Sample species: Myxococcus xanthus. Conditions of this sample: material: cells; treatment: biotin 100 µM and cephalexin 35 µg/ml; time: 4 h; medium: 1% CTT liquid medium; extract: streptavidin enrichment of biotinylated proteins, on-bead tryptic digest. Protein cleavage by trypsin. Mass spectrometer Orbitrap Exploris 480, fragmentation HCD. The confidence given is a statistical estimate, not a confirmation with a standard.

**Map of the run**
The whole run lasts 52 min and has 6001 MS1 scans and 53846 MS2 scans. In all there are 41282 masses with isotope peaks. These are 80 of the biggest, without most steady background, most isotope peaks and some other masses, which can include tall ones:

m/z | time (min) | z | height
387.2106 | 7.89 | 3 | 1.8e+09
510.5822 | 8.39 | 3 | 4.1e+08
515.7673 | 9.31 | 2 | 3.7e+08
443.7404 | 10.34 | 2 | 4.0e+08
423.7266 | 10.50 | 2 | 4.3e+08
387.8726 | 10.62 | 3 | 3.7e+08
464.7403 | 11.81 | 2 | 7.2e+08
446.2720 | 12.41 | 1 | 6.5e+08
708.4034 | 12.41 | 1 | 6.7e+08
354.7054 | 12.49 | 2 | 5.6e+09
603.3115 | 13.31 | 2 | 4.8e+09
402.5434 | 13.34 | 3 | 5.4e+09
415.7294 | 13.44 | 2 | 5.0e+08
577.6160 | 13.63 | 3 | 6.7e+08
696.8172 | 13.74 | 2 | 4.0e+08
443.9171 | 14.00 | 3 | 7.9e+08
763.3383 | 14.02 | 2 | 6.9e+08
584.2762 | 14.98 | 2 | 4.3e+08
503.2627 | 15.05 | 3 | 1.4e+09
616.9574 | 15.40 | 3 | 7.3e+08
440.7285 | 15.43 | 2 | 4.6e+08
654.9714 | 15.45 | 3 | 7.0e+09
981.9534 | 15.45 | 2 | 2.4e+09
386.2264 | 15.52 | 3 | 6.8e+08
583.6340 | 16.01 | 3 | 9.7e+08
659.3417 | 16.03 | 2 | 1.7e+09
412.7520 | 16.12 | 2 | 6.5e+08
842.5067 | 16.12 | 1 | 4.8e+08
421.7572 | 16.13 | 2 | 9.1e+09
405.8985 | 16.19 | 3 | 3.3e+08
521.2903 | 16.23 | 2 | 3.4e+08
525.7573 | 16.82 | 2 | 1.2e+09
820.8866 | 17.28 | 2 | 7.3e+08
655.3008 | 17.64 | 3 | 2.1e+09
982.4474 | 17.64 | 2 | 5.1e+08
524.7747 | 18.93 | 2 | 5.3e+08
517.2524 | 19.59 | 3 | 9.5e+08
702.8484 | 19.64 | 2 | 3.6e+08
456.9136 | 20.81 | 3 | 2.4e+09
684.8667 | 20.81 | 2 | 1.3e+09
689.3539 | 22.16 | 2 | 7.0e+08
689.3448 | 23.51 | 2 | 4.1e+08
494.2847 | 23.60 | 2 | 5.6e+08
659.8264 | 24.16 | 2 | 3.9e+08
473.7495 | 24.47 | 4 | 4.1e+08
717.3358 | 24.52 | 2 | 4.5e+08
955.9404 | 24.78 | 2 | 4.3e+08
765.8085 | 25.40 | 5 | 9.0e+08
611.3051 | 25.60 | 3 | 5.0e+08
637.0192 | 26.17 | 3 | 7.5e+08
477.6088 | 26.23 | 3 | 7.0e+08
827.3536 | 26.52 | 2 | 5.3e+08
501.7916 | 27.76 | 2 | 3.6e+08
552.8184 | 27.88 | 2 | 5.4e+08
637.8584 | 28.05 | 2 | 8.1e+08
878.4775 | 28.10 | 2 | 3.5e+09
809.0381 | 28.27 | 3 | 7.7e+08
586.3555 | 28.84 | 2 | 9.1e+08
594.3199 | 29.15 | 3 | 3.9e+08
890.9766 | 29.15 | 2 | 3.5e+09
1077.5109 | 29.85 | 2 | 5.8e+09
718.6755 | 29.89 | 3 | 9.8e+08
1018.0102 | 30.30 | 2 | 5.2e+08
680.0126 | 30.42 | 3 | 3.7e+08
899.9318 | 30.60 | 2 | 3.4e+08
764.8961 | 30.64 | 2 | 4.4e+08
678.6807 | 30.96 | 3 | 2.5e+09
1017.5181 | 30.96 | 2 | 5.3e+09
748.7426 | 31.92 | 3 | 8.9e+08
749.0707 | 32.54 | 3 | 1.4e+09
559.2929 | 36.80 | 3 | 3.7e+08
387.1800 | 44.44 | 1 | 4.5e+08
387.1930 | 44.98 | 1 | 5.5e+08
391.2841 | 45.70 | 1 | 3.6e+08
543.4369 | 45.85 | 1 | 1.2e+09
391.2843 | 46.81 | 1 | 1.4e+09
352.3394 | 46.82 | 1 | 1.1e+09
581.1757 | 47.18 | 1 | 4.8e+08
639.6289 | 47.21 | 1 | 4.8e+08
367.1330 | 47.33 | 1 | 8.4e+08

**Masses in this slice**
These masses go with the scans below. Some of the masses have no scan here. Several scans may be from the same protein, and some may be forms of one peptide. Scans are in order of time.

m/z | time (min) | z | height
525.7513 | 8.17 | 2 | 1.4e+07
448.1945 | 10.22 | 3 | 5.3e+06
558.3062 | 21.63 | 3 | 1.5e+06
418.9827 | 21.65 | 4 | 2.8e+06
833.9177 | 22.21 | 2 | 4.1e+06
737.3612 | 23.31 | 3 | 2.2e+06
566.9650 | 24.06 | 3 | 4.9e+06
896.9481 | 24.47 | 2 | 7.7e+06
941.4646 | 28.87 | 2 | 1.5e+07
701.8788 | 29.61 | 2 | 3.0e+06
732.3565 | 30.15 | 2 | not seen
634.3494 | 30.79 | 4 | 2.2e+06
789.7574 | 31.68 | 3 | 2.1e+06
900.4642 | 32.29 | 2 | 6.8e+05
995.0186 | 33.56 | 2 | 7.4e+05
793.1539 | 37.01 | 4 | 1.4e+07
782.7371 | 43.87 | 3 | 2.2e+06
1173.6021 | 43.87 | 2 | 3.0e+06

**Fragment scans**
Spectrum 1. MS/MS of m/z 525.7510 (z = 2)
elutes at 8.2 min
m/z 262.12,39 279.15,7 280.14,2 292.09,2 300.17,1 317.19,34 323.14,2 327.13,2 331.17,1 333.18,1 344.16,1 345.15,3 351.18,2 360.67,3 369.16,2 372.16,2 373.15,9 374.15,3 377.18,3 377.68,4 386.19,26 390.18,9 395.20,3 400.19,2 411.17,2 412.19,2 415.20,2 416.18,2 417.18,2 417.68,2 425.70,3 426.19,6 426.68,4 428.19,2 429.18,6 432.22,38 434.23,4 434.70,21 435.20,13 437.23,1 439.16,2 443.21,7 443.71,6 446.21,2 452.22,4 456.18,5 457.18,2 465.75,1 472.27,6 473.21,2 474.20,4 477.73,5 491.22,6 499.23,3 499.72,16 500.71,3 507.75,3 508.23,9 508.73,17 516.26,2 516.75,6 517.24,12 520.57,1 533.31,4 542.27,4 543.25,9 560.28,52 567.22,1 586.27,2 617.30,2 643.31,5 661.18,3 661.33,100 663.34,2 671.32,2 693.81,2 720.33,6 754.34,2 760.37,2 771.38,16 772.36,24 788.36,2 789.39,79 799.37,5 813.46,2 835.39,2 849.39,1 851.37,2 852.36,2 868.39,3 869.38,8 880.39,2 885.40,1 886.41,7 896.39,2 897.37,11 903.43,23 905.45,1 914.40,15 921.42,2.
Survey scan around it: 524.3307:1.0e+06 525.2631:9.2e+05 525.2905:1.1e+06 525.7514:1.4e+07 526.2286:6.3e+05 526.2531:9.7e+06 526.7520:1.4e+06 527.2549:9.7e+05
Plausible peptides:
1) FNQTQDAAR | 99%
Source protein: PilZ domain-containing protein (MXAN_4567, Q1D3N8)
Interpreted peaks: b2 262.12; y3-NH3 300.17; y3 317.19; y6++ 331.17; b3-H2O 372.16; b3-NH3 373.15; y7-H2O++ 386.19; b3 390.18; y7++ 395.20; y4-NH3 415.20; y4 432.22; y8-H2O++ 443.21; y8-NH3++ 443.71; y8++ 452.22; b4-H2O 473.21; b4-NH3 474.20; precursor-H2O++ 516.75; precursor-NH3++ 517.24; y5-H2O 542.27; y5-NH3 543.25; y5 560.28; y6 661.33; y7-H2O 771.38; y7-NH3 772.36; y7 789.39; y8-NH3 886.41; y8 903.43

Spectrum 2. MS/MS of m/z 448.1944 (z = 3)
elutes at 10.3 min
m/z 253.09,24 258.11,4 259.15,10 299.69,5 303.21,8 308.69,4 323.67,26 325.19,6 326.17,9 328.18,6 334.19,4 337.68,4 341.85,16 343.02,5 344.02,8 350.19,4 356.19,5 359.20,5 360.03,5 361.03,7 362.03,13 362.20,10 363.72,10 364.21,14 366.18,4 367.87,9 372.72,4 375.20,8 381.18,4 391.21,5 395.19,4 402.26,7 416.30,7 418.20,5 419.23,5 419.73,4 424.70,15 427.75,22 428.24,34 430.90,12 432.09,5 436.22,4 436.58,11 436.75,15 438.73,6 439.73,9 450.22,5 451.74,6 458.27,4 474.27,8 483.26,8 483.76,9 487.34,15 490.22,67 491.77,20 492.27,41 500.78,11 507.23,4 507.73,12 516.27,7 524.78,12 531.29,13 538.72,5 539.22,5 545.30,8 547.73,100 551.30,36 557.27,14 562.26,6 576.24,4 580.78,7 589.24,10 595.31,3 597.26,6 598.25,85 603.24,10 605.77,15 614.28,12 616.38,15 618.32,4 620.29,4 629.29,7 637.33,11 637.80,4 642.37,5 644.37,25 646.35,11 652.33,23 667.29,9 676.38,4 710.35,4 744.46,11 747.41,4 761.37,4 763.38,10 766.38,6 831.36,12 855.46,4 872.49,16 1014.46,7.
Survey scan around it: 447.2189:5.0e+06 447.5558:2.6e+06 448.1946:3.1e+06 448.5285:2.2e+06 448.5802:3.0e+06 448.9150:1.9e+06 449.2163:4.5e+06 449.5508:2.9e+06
Plausible peptides:
1) FTDMSDEDRAR | 99%
Source protein: PilZ domain-containing protein (MXAN_4567, Q1D3N8)
Interpreted peaks: y4++ 259.15; y5++ 323.67; y6++ 381.18; y3 402.26; y7++ 424.70; y8++ 490.22; y9-H2O++ 538.72; y9-NH3++ 539.22; y9++ 547.73; y10-H2O++ 589.24; y10++ 598.25; y7-NH3 831.36

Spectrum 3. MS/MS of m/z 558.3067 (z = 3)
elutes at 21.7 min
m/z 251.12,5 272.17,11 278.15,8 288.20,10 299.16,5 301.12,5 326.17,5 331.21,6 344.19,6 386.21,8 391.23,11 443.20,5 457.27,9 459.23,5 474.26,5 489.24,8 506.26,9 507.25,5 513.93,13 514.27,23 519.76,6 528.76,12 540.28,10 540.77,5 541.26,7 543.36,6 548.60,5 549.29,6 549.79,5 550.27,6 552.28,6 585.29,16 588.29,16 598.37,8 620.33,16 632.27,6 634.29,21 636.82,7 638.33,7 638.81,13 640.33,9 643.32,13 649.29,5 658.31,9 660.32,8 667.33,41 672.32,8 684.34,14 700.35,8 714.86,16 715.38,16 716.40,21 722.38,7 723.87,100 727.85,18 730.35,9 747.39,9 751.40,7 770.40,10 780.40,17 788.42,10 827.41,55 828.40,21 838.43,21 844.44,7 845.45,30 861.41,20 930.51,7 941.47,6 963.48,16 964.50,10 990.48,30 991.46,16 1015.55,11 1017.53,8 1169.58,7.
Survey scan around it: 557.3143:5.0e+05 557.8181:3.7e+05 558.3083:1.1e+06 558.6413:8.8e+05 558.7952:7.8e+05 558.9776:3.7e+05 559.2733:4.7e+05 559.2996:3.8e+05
Plausible peptides:
1) LILGTGKYPSHDIMK | 99%
Source protein: Thiazole synthase (thiG, Q1D7A6)
Interpreted peaks: y2 278.15; int. GTGK 344.19; y3 391.23; y4-NH3 489.24; y4 506.26; int. PSHDI 550.27; y10++ 588.29; y11++ 638.81; y5 643.32; y12-H2O++ 658.31; y12++ 667.33; y13-H2O++ 714.86; y13++ 723.87; y6 730.35; y7 827.41; y8 990.48

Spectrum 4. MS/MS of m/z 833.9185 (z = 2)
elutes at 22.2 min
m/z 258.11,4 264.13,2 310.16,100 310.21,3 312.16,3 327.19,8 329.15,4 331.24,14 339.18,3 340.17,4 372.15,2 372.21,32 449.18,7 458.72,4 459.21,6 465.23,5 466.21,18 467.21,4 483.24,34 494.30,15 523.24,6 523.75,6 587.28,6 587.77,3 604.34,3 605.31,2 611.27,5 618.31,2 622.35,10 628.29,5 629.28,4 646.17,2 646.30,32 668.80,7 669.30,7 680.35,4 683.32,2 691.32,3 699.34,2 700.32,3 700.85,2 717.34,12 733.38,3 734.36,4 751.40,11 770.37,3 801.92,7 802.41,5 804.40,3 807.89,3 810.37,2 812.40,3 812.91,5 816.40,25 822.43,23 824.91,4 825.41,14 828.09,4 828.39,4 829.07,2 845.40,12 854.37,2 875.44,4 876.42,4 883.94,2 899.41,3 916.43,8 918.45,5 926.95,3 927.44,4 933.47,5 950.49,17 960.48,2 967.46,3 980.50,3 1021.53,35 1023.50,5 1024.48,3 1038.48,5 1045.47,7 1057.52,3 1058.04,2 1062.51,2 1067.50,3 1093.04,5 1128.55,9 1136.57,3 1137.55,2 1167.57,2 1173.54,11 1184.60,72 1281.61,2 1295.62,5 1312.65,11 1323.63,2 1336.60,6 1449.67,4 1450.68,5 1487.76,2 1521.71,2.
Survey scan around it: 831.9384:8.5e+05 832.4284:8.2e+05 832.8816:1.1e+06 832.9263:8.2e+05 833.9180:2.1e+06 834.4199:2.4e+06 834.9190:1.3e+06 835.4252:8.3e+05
Plausible peptides:
1) K[Biotin]QYAQAEQYLAK | 90%
Source protein: Tetratricopeptide repeat protein (BHS09_09520, A0A4Y6CXD6)
Interpreted peaks: int. EQ 258.11; a1 327.19; int. QAE 329.15; y3 331.24; b6++ 458.72; b2-H2O 465.23; b2-NH3 466.21; b2 483.24; y4 494.30; b7++ 523.24; b7++ isotope 523.75; a3 618.31; y5 622.35; b3-H2O 628.29; b3-NH3 629.28; b3 646.30; b9++ 668.80; b9++ isotope 669.30; b4-H2O 699.34; b4 717.34; y6 751.40; y7 822.43; precursor-H2O++ 824.91; precursor-NH3++ 825.41; b5 845.40; b6-NH3 899.41; b6 916.43; y8-NH3 933.47; y8 950.49; y9 1021.53; b7 1045.47; y10-NH3 1167.57; b8 1173.54; y10 1184.60; y11-NH3 1295.62; y11 1312.65; b9 1336.60; b10 1449.67; b10 isotope 1450.68

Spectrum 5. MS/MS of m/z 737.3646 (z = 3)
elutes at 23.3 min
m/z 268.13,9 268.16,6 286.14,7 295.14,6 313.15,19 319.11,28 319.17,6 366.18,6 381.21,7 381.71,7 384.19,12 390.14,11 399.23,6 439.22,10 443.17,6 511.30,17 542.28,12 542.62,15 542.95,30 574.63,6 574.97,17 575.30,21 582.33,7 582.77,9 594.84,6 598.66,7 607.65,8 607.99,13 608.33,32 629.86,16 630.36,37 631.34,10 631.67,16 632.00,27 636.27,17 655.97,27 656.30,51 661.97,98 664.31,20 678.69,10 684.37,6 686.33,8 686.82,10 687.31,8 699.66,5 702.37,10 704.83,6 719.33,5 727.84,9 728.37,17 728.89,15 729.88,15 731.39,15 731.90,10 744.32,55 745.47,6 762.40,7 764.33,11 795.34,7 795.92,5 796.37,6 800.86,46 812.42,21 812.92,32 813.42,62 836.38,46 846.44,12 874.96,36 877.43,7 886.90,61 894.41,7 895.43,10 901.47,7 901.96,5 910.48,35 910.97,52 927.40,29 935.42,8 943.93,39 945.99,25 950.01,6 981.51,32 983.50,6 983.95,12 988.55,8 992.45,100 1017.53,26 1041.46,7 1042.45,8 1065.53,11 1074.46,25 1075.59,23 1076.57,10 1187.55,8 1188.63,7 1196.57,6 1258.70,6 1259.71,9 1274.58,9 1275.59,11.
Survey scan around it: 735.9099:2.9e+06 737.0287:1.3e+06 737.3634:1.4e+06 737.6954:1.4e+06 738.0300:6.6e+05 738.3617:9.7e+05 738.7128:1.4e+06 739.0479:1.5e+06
Plausible peptides:
1) LLPNTALC[Carbamidomethyl]YTADDAVRTC[Carbamidomethyl]R | 99%
Source protein: Thiazole synthase (thiG, Q1D7A6)
Interpreted peaks: int. PNT-H2O 295.14; int. PNT 313.15; y6++ 381.71; int. PNTA 384.19; y7++ 439.22; y10++ 582.77; y17+++ 661.97; y11++ 664.31; y18+++ 699.66; y12++ 744.32; y6 762.40; y13++ 800.86; y14++ 836.38; y7 877.43; y15++ 886.90; y16-NH3++ 935.42; y16++ 943.93; y8 992.45
Likely interfering peptide: TPSLFYQGMEGSR, 2+, precursor 736.85. Ions: b3 286.14; y3 319.17; b4 399.23; y6 636.27; y7 764.33; y8 927.40; y9 1074.46; y10 1187.55; y11 1274.58

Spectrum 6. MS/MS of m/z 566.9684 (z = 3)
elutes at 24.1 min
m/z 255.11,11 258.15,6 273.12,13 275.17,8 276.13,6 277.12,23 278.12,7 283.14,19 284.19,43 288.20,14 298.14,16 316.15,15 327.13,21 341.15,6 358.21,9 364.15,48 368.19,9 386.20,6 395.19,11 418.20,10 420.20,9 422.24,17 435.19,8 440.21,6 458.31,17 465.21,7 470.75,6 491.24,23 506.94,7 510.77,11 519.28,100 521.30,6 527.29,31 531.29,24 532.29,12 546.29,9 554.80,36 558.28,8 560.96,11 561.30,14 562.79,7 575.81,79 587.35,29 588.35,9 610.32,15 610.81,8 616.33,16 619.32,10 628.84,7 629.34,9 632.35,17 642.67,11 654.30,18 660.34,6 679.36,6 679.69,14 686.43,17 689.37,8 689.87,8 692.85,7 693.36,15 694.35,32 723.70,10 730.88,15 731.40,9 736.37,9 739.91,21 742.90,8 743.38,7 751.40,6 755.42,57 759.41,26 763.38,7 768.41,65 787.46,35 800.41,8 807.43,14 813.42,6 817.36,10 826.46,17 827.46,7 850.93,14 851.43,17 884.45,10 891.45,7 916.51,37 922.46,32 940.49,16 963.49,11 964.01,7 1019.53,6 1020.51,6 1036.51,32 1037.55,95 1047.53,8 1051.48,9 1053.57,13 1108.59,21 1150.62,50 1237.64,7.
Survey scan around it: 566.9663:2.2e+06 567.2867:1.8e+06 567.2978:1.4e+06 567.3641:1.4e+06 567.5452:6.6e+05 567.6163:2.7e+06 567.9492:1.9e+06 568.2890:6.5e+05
Plausible peptides:
1) YGTNLPHETVEAVLR | 90%
Source protein: Isocitrate dehydrogenase, NAD-dependent (MXAN_6337, Q1CYR1)
Interpreted peaks: int. GTN-H2O 255.11; int. GTN 273.12; y2 288.20; int. GTNL 386.20; y4 458.31; int. PHET 465.21; y9++ 527.29; precursor-H2O+++ 560.96; precursor-H2O+++ isotope 561.30; y10++ 575.81; y5 587.35; y11++ 632.35; y6 686.43; y12++ 689.37; y12++ isotope 689.87; y13-NH3++ 731.40; y13++ 739.91; y14-H2O++ 759.41; y14++ 768.41; y7 787.46; y8 916.51; y9 1053.57; y10 1150.62

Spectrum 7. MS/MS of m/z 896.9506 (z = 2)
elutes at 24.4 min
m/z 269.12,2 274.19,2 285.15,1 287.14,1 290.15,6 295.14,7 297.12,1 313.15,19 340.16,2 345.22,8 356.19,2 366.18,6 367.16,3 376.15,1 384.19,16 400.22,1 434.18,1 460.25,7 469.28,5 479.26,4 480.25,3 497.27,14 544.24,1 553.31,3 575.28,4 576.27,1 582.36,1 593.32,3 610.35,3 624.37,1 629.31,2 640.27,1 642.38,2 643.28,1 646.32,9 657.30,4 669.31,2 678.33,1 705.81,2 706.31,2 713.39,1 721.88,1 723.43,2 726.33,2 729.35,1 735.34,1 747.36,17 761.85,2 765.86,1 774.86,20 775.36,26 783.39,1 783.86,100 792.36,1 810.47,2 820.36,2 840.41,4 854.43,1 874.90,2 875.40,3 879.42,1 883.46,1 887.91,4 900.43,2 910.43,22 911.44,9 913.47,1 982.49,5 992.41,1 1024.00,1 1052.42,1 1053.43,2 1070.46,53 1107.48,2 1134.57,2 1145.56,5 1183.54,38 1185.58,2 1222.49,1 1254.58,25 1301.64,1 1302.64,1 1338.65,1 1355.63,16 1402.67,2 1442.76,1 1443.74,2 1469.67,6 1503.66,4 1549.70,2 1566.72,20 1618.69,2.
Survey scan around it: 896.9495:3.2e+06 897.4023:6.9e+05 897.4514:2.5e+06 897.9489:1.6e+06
Relative to scan 5, this peptide measures about 417.19 Da lighter. Shifted by that mass, divided by the ion's charge: scan 5's y6 to 345.22 (y3 here), y7 to 460.25 (y4 here), y8 to 575.28 (y5 here), y16++ to 735.34 (y13++ here).
Plausible peptides:
1) LLPNTALC[Carbamidomethyl]YTADDAVR | 99%
Source protein: Thiazole synthase (thiG, Q1D7A6)
Interpreted peaks: int. NTA-H2O 269.12; y2 274.19; int. NTA 287.14; int. PNT-H2O 295.14; int. PNT 313.15; y3 345.22; int. PNTA 384.19; int. NTAL 400.22; y4 460.25; int. PNTAL 497.27; y5 575.28; a6 582.36; b6-NH3 593.32; b6 610.35; y6 646.32; int. PNTALC[Carbamidomethyl] 657.30; y12-H2O++ 669.31; b7 723.43; y13-H2O++ 726.33; y7-H2O 729.35; y13++ 735.34; y7 747.36; y14-H2O++ 774.86; y14-NH3++ 775.36; y14++ 783.86; y15++ 840.41; b8 883.46; y8 910.43; y9-NH3 1053.43; y9 1070.46; y10 1183.54; y11 1254.58; y12 1355.63; y13 1469.67; y14-NH3 1549.70; y14 1566.72
Likely interfering peptide: KVLNSVPAPYDVTGVYAGATEPTHAK, 3+, precursor 895.80. Ions: y5 553.31; y8 854.43; y10 982.49; y11 1145.56

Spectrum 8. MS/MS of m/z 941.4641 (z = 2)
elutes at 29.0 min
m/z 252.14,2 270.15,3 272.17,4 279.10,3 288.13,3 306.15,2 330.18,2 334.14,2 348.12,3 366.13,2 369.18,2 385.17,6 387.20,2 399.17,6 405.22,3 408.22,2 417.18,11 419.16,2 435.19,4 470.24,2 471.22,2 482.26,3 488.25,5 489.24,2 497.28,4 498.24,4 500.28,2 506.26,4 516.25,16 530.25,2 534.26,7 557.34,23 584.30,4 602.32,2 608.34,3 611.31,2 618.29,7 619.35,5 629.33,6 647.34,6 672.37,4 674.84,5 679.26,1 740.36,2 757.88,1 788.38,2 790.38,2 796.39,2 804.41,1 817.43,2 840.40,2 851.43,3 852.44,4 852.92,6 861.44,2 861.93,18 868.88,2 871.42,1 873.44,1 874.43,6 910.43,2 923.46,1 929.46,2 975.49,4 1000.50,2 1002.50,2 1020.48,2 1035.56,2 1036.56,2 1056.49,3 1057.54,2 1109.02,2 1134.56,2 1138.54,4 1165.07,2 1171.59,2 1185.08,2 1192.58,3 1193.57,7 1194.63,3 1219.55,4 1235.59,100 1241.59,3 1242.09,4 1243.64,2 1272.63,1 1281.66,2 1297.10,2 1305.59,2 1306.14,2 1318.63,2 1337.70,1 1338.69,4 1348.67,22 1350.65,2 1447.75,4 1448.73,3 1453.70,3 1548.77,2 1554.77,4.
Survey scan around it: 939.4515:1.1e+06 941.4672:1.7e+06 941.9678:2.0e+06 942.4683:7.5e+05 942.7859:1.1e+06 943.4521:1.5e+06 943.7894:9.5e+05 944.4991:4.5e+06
Plausible peptides:
1) EGFTVLPYTSDDPITAR | 99%
Source protein: Thiazole synthase (thiG, Q1D7A6)
Interpreted peaks: a3 306.15; b3 334.14; int. GFTV 405.22; b4-H2O 417.18; b4 435.19; y9++ 488.25; a5 506.26; b5-H2O 516.25; b5 534.26; y5 557.34; y11++ 618.29; a6 619.35; b6-H2O 629.33; b6 647.34; y6 672.37; y12++ 674.84; int. PYTSDD 679.26; y8 874.43; y9 975.49; y10 1138.54; y11 1235.59; y12 1348.67; y13 1447.75; y14 1548.77

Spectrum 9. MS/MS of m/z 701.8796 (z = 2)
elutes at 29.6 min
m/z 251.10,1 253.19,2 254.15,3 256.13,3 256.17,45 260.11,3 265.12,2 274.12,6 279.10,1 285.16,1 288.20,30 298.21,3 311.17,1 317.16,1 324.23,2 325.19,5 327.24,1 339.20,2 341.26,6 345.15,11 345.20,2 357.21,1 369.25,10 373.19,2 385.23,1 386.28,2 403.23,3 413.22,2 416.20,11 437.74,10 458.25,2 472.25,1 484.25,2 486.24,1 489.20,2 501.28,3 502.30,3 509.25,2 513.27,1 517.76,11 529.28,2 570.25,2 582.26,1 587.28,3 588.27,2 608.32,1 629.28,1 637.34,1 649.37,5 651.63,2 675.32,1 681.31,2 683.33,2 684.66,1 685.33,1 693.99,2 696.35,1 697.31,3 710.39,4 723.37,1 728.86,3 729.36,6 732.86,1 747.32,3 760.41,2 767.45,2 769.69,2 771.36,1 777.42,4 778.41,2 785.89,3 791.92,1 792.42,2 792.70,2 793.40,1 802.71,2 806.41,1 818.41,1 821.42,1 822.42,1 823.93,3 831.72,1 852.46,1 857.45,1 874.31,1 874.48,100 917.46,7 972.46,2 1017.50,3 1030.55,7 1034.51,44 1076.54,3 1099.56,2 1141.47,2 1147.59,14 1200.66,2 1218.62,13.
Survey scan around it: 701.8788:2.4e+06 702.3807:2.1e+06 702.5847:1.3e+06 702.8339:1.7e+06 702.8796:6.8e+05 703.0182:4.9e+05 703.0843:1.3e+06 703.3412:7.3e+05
Plausible peptides:
1) ALALC[Carbamidomethyl]PQFVDIR | 99%
Source protein: Tetratricopeptide repeat protein (BHS09_09520, A0A4Y6CXD6)
Interpreted peaks: b3 256.17; int. LC[Carbamidomethyl] 274.12; y2 288.20; int. LAL 298.21; b4 369.25; int. PQF 373.19; y3 403.23; y7++ 437.74; a5 501.28; y4 502.30; y8++ 517.76; b5 529.28; int. PQFVD 587.28; b6-H2O 608.32; y5 649.37; y6 777.42; y7-NH3 857.45; y7 874.48; y8 1034.51; y9 1147.59; y10 1218.62

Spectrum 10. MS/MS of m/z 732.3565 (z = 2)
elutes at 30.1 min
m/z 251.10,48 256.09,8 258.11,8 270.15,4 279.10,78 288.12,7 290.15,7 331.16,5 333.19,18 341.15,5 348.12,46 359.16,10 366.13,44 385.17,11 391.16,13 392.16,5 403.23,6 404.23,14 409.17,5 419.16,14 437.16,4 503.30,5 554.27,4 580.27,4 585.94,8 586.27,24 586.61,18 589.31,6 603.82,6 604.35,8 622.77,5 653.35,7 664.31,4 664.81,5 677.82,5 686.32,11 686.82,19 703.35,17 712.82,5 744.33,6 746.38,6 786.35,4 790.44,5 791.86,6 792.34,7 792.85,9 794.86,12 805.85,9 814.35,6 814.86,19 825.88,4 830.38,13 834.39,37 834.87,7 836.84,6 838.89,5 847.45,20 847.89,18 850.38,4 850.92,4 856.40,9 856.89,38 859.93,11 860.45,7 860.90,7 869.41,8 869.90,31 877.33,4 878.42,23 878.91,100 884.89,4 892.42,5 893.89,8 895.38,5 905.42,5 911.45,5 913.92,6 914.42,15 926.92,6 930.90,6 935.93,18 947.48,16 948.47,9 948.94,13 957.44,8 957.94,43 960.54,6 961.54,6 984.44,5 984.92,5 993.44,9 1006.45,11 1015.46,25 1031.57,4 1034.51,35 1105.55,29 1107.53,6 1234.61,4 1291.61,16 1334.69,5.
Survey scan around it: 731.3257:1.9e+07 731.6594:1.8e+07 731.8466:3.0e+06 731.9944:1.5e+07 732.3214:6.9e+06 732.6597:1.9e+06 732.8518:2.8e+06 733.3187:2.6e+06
Plausible peptides:
1) ATGEASLMNWIDR | 90%
Source protein: Thiazole synthase (thiG, Q1D7A6)
Interpreted peaks: y2 290.15; a4 331.16; b4-H2O 341.15; b4 359.16; y3 403.23; y4 589.31; y5-NH3 686.32; y5 703.35; y6 834.39; y7 947.48; y8 1034.51; y9 1105.55; y11 1291.61

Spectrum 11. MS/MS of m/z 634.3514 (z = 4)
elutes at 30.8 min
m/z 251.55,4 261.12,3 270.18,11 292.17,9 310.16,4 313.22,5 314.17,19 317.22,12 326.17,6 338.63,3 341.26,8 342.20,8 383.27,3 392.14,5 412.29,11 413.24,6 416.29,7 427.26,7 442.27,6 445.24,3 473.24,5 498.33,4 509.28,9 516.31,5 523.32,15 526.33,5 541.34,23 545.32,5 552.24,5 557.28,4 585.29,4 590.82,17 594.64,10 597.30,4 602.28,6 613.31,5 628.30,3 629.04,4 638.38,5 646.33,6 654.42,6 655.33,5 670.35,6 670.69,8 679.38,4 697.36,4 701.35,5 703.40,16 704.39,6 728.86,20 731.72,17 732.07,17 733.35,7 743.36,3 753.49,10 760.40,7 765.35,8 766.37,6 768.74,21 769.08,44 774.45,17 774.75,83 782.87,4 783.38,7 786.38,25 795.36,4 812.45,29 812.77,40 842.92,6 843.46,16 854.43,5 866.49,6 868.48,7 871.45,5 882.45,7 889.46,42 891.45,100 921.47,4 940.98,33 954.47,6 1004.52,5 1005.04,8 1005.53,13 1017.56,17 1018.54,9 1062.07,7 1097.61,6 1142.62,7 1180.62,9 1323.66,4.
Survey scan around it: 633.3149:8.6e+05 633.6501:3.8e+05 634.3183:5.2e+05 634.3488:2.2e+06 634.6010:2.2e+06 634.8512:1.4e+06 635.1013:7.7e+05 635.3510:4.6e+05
Plausible peptides:
1) VLEALKVPLDFEYKDAGTEVVAK | 99%
Source protein: Isocitrate dehydrogenase, NAD-dependent (MXAN_6337, Q1CYR1)
Interpreted peaks: int. VVA 270.18; int. YK 292.17; int. ALK 313.22; int. LEA 314.17; y3 317.22; int. PLD 326.17; int. LKV 341.26; b3 342.20; int. DFE 392.14; int. ALKV 412.29; b4 413.24; y4 416.29; int. LEAL 427.26; int. EALK 442.27; y9++ 445.24; int. PLDF 473.24; y10++ 509.28; b5 526.33; y5 545.32; y11++ 590.82; y16+++ 594.64; int. PLDFE 602.28; y12-H2O++ 646.33; b6 654.42; y12++ 655.33; y18+++ 670.35; y7 703.40; y13++ 728.86; y20+++ 731.72; b7 753.49; int. PLDFEY 765.35; y8 774.45; y21+++ 774.75; y14++ 786.38; y22+++ 812.45; y15++ 842.92; y9-H2O 871.45; y16-H2O++ 882.45; y9 889.46; y16++ 891.45; y17++ 940.98; y18++ 1005.04; y10 1017.56; y11 1180.62

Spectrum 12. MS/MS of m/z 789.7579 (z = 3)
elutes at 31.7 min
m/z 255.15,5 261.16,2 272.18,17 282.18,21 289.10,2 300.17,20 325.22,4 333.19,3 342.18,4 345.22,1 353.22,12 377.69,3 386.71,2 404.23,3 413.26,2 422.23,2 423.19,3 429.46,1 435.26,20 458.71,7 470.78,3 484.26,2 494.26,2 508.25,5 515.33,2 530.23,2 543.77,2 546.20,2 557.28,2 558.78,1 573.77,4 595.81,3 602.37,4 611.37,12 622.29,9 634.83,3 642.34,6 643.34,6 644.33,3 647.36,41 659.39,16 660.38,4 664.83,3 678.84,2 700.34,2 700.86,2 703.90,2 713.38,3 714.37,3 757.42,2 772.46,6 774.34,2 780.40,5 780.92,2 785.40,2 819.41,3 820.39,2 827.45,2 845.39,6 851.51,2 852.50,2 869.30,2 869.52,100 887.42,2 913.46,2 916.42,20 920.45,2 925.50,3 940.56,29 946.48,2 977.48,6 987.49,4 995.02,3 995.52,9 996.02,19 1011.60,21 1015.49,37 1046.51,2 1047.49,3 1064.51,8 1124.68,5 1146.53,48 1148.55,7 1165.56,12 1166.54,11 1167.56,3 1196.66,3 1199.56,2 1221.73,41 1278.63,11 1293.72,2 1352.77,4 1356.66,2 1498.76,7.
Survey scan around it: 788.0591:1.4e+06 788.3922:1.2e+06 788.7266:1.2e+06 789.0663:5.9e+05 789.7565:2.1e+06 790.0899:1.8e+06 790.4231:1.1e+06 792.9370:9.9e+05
Plausible peptides:
1) KLEDAGC[Carbamidomethyl]AAVMPLAAPIGSGLGIR | 99%
Source protein: Thiazole synthase (thiG, Q1D7A6)
Interpreted peaks: int. PLA 282.18; int. AGC[Carbamidomethyl] 289.10; int. MPL 342.18; y3 345.22; b3-H2O 353.22; b8++ 423.19; y9++ 435.26; b9++ 458.71; y10++ 470.78; b10++ 508.25; y5 515.33; b11++ 573.77; y6 602.37; y13++ 611.37; b12++ 622.29; y7 659.39; b13++ 678.84; b14++ 714.37; y8 772.46; b7 774.34; b8 845.39; y9-H2O 851.51; y9-NH3 852.50; y9 869.52; b9 916.42; y10 940.56; b20-H2O++ 946.48; a10 987.49; y11 1011.60; b10 1015.49; y12 1124.68; b11 1146.53; y13 1221.73; y14 1352.77; b13 1356.66; b15 1498.76

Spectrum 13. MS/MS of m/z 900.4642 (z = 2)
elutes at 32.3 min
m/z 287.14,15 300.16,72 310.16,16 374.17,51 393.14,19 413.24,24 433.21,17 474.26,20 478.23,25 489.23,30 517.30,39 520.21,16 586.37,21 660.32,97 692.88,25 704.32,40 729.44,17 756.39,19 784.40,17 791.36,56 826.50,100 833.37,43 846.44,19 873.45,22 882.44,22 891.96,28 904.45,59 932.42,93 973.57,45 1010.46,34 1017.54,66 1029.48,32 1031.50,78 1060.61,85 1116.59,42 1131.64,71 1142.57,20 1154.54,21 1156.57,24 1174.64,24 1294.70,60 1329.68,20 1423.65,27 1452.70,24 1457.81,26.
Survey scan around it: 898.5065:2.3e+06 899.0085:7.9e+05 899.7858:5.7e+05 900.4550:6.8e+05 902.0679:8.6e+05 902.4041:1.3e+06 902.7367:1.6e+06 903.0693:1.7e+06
Plausible peptides:
1) GLN[Deamidated]GYYASFPLVLQEK | 90%
Source protein: Deoxynucleoside kinase (BHS09_12445, A0AAE6FYU2)
Interpreted peaks: y4 517.30; y6 729.44; y7 826.50; precursor-NH3++ 891.96; y8 973.57; y9 1060.61; y10 1131.64; y11 1294.70

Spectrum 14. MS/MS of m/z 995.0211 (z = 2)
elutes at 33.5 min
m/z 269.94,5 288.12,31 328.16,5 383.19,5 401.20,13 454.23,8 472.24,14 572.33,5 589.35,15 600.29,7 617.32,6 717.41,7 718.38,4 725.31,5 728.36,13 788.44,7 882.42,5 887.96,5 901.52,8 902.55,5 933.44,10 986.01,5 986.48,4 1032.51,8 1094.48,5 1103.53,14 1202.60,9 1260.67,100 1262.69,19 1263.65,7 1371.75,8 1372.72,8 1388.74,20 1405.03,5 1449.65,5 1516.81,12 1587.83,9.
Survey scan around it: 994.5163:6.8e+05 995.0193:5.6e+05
Plausible peptides: no peptide assigned

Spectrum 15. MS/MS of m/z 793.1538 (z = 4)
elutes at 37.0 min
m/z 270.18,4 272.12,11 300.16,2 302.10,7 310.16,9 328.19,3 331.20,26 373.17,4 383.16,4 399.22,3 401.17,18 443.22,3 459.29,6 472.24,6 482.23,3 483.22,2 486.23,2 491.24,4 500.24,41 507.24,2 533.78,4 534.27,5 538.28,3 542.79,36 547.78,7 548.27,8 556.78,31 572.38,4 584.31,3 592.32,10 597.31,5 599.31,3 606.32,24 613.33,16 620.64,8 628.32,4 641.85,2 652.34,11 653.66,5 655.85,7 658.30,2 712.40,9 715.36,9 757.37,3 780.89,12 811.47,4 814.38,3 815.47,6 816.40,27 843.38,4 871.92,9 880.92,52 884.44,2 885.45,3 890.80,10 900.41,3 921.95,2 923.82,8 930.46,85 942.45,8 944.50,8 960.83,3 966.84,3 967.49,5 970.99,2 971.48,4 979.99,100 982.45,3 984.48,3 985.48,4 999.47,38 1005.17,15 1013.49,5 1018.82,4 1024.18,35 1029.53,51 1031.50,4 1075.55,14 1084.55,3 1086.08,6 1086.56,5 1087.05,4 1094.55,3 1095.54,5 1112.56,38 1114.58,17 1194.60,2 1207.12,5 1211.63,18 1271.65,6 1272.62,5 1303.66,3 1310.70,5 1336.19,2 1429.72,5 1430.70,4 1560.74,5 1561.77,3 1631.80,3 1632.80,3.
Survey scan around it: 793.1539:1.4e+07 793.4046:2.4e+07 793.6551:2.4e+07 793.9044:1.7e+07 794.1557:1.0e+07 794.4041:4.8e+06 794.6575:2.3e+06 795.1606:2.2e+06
Plausible peptides: unassigned

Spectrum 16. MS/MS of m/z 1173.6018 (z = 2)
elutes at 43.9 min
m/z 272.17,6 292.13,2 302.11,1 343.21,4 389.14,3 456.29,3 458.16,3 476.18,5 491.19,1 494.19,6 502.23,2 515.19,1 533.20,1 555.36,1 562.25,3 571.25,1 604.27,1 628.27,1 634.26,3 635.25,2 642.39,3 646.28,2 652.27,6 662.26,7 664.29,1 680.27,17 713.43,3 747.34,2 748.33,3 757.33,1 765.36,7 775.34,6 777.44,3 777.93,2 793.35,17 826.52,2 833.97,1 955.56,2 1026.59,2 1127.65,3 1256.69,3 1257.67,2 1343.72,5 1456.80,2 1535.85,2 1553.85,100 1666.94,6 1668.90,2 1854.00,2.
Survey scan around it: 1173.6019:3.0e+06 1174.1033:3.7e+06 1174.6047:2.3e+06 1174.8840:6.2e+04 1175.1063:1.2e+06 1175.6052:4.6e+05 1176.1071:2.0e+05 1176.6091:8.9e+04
Plausible peptides:
1) SGFSDWIPLSETAELASVLAPR | 90%
Interpreted peaks: y2 272.17; b3 292.13; int. DW 302.11; y3 343.21; int. SDW 389.14; y4 456.29; b5-H2O 476.18; b5 494.19; int. SDWI 502.23; y5 555.36; y6 642.39; a6 652.27; b6-H2O 662.26; b6 680.27; y7 713.43; a7 765.36; b7-H2O 775.34; b7 793.35; y8 826.52; y16++ 833.97; y9 955.56; y10 1026.59; y11 1127.65; y12 1256.69; y13 1343.72; y14 1456.80; y15-H2O 1535.85; y15 1553.85; y16 1666.94

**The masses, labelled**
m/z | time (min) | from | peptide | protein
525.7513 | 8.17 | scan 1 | FNQTQDAAR | PilZ domain-containing protein (Q1D3N8)
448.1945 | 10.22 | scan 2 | FTDMSDEDRAR | PilZ domain-containing protein (Q1D3N8)
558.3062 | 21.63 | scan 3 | LILGTGKYPSHDIMK | thiG
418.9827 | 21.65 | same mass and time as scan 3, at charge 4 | LILGTGKYPSHDIMK | thiG
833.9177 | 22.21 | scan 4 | K[Biotin]QYAQAEQYLAK | Tetratricopeptide repeat protein (A0A4Y6CXD6)
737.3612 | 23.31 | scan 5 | LLPNTALC[Carbamidomethyl]YTADDAVRTC[Carbamidomethyl]R | thiG
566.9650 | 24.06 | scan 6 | YGTNLPHETVEAVLR | Isocitrate dehydrogenase, NAD-dependent (Q1CYR1)
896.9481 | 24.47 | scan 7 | LLPNTALC[Carbamidomethyl]YTADDAVR | thiG
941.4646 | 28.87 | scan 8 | EGFTVLPYTSDDPITAR | thiG
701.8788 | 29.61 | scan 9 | ALALC[Carbamidomethyl]PQFVDIR | Tetratricopeptide repeat protein (A0A4Y6CXD6)
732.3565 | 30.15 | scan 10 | ATGEASLMNWIDR | thiG
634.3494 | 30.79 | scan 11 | VLEALKVPLDFEYKDAGTEVVAK | Isocitrate dehydrogenase, NAD-dependent (Q1CYR1)
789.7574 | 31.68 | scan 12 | KLEDAGC[Carbamidomethyl]AAVMPLAAPIGSGLGIR | thiG
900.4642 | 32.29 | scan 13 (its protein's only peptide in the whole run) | GLN[Deamidated]GYYASFPLVLQEK | Deoxynucleoside kinase (A0AAE6FYU2) (rests on one peptide)
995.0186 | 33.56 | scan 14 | unlabelled | -
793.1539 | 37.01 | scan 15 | unlabelled | -
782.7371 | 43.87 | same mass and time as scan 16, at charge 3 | SGFSDWIPLSETAELASVLAPR | -
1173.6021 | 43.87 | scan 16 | SGFSDWIPLSETAELASVLAPR | -

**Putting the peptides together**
- Scans 1 and 2: 2 peptides of PilZ domain-containing protein (MXAN_4567, Q1D3N8). These scans cover residues 55-63 and 122-132 of its 142 residues.
- Scans 3, 5, 7, 8, 10 and 12: 6 peptides of Thiazole synthase (thiG, Q1D7A6). These scans cover residues 19-33, 55-67, 72-90 and 129-169 of its 261 residues.
- Scans 4 and 9: 2 peptides of Tetratricopeptide repeat protein (BHS09_09520, A0A4Y6CXD6). These scans cover residues 19-30 and 145-156 of its 240 residues.
- Scans 6 and 11: 2 peptides of Isocitrate dehydrogenase, NAD-dependent (MXAN_6337, Q1CYR1). These scans cover residues 26-63 of its 334 residues.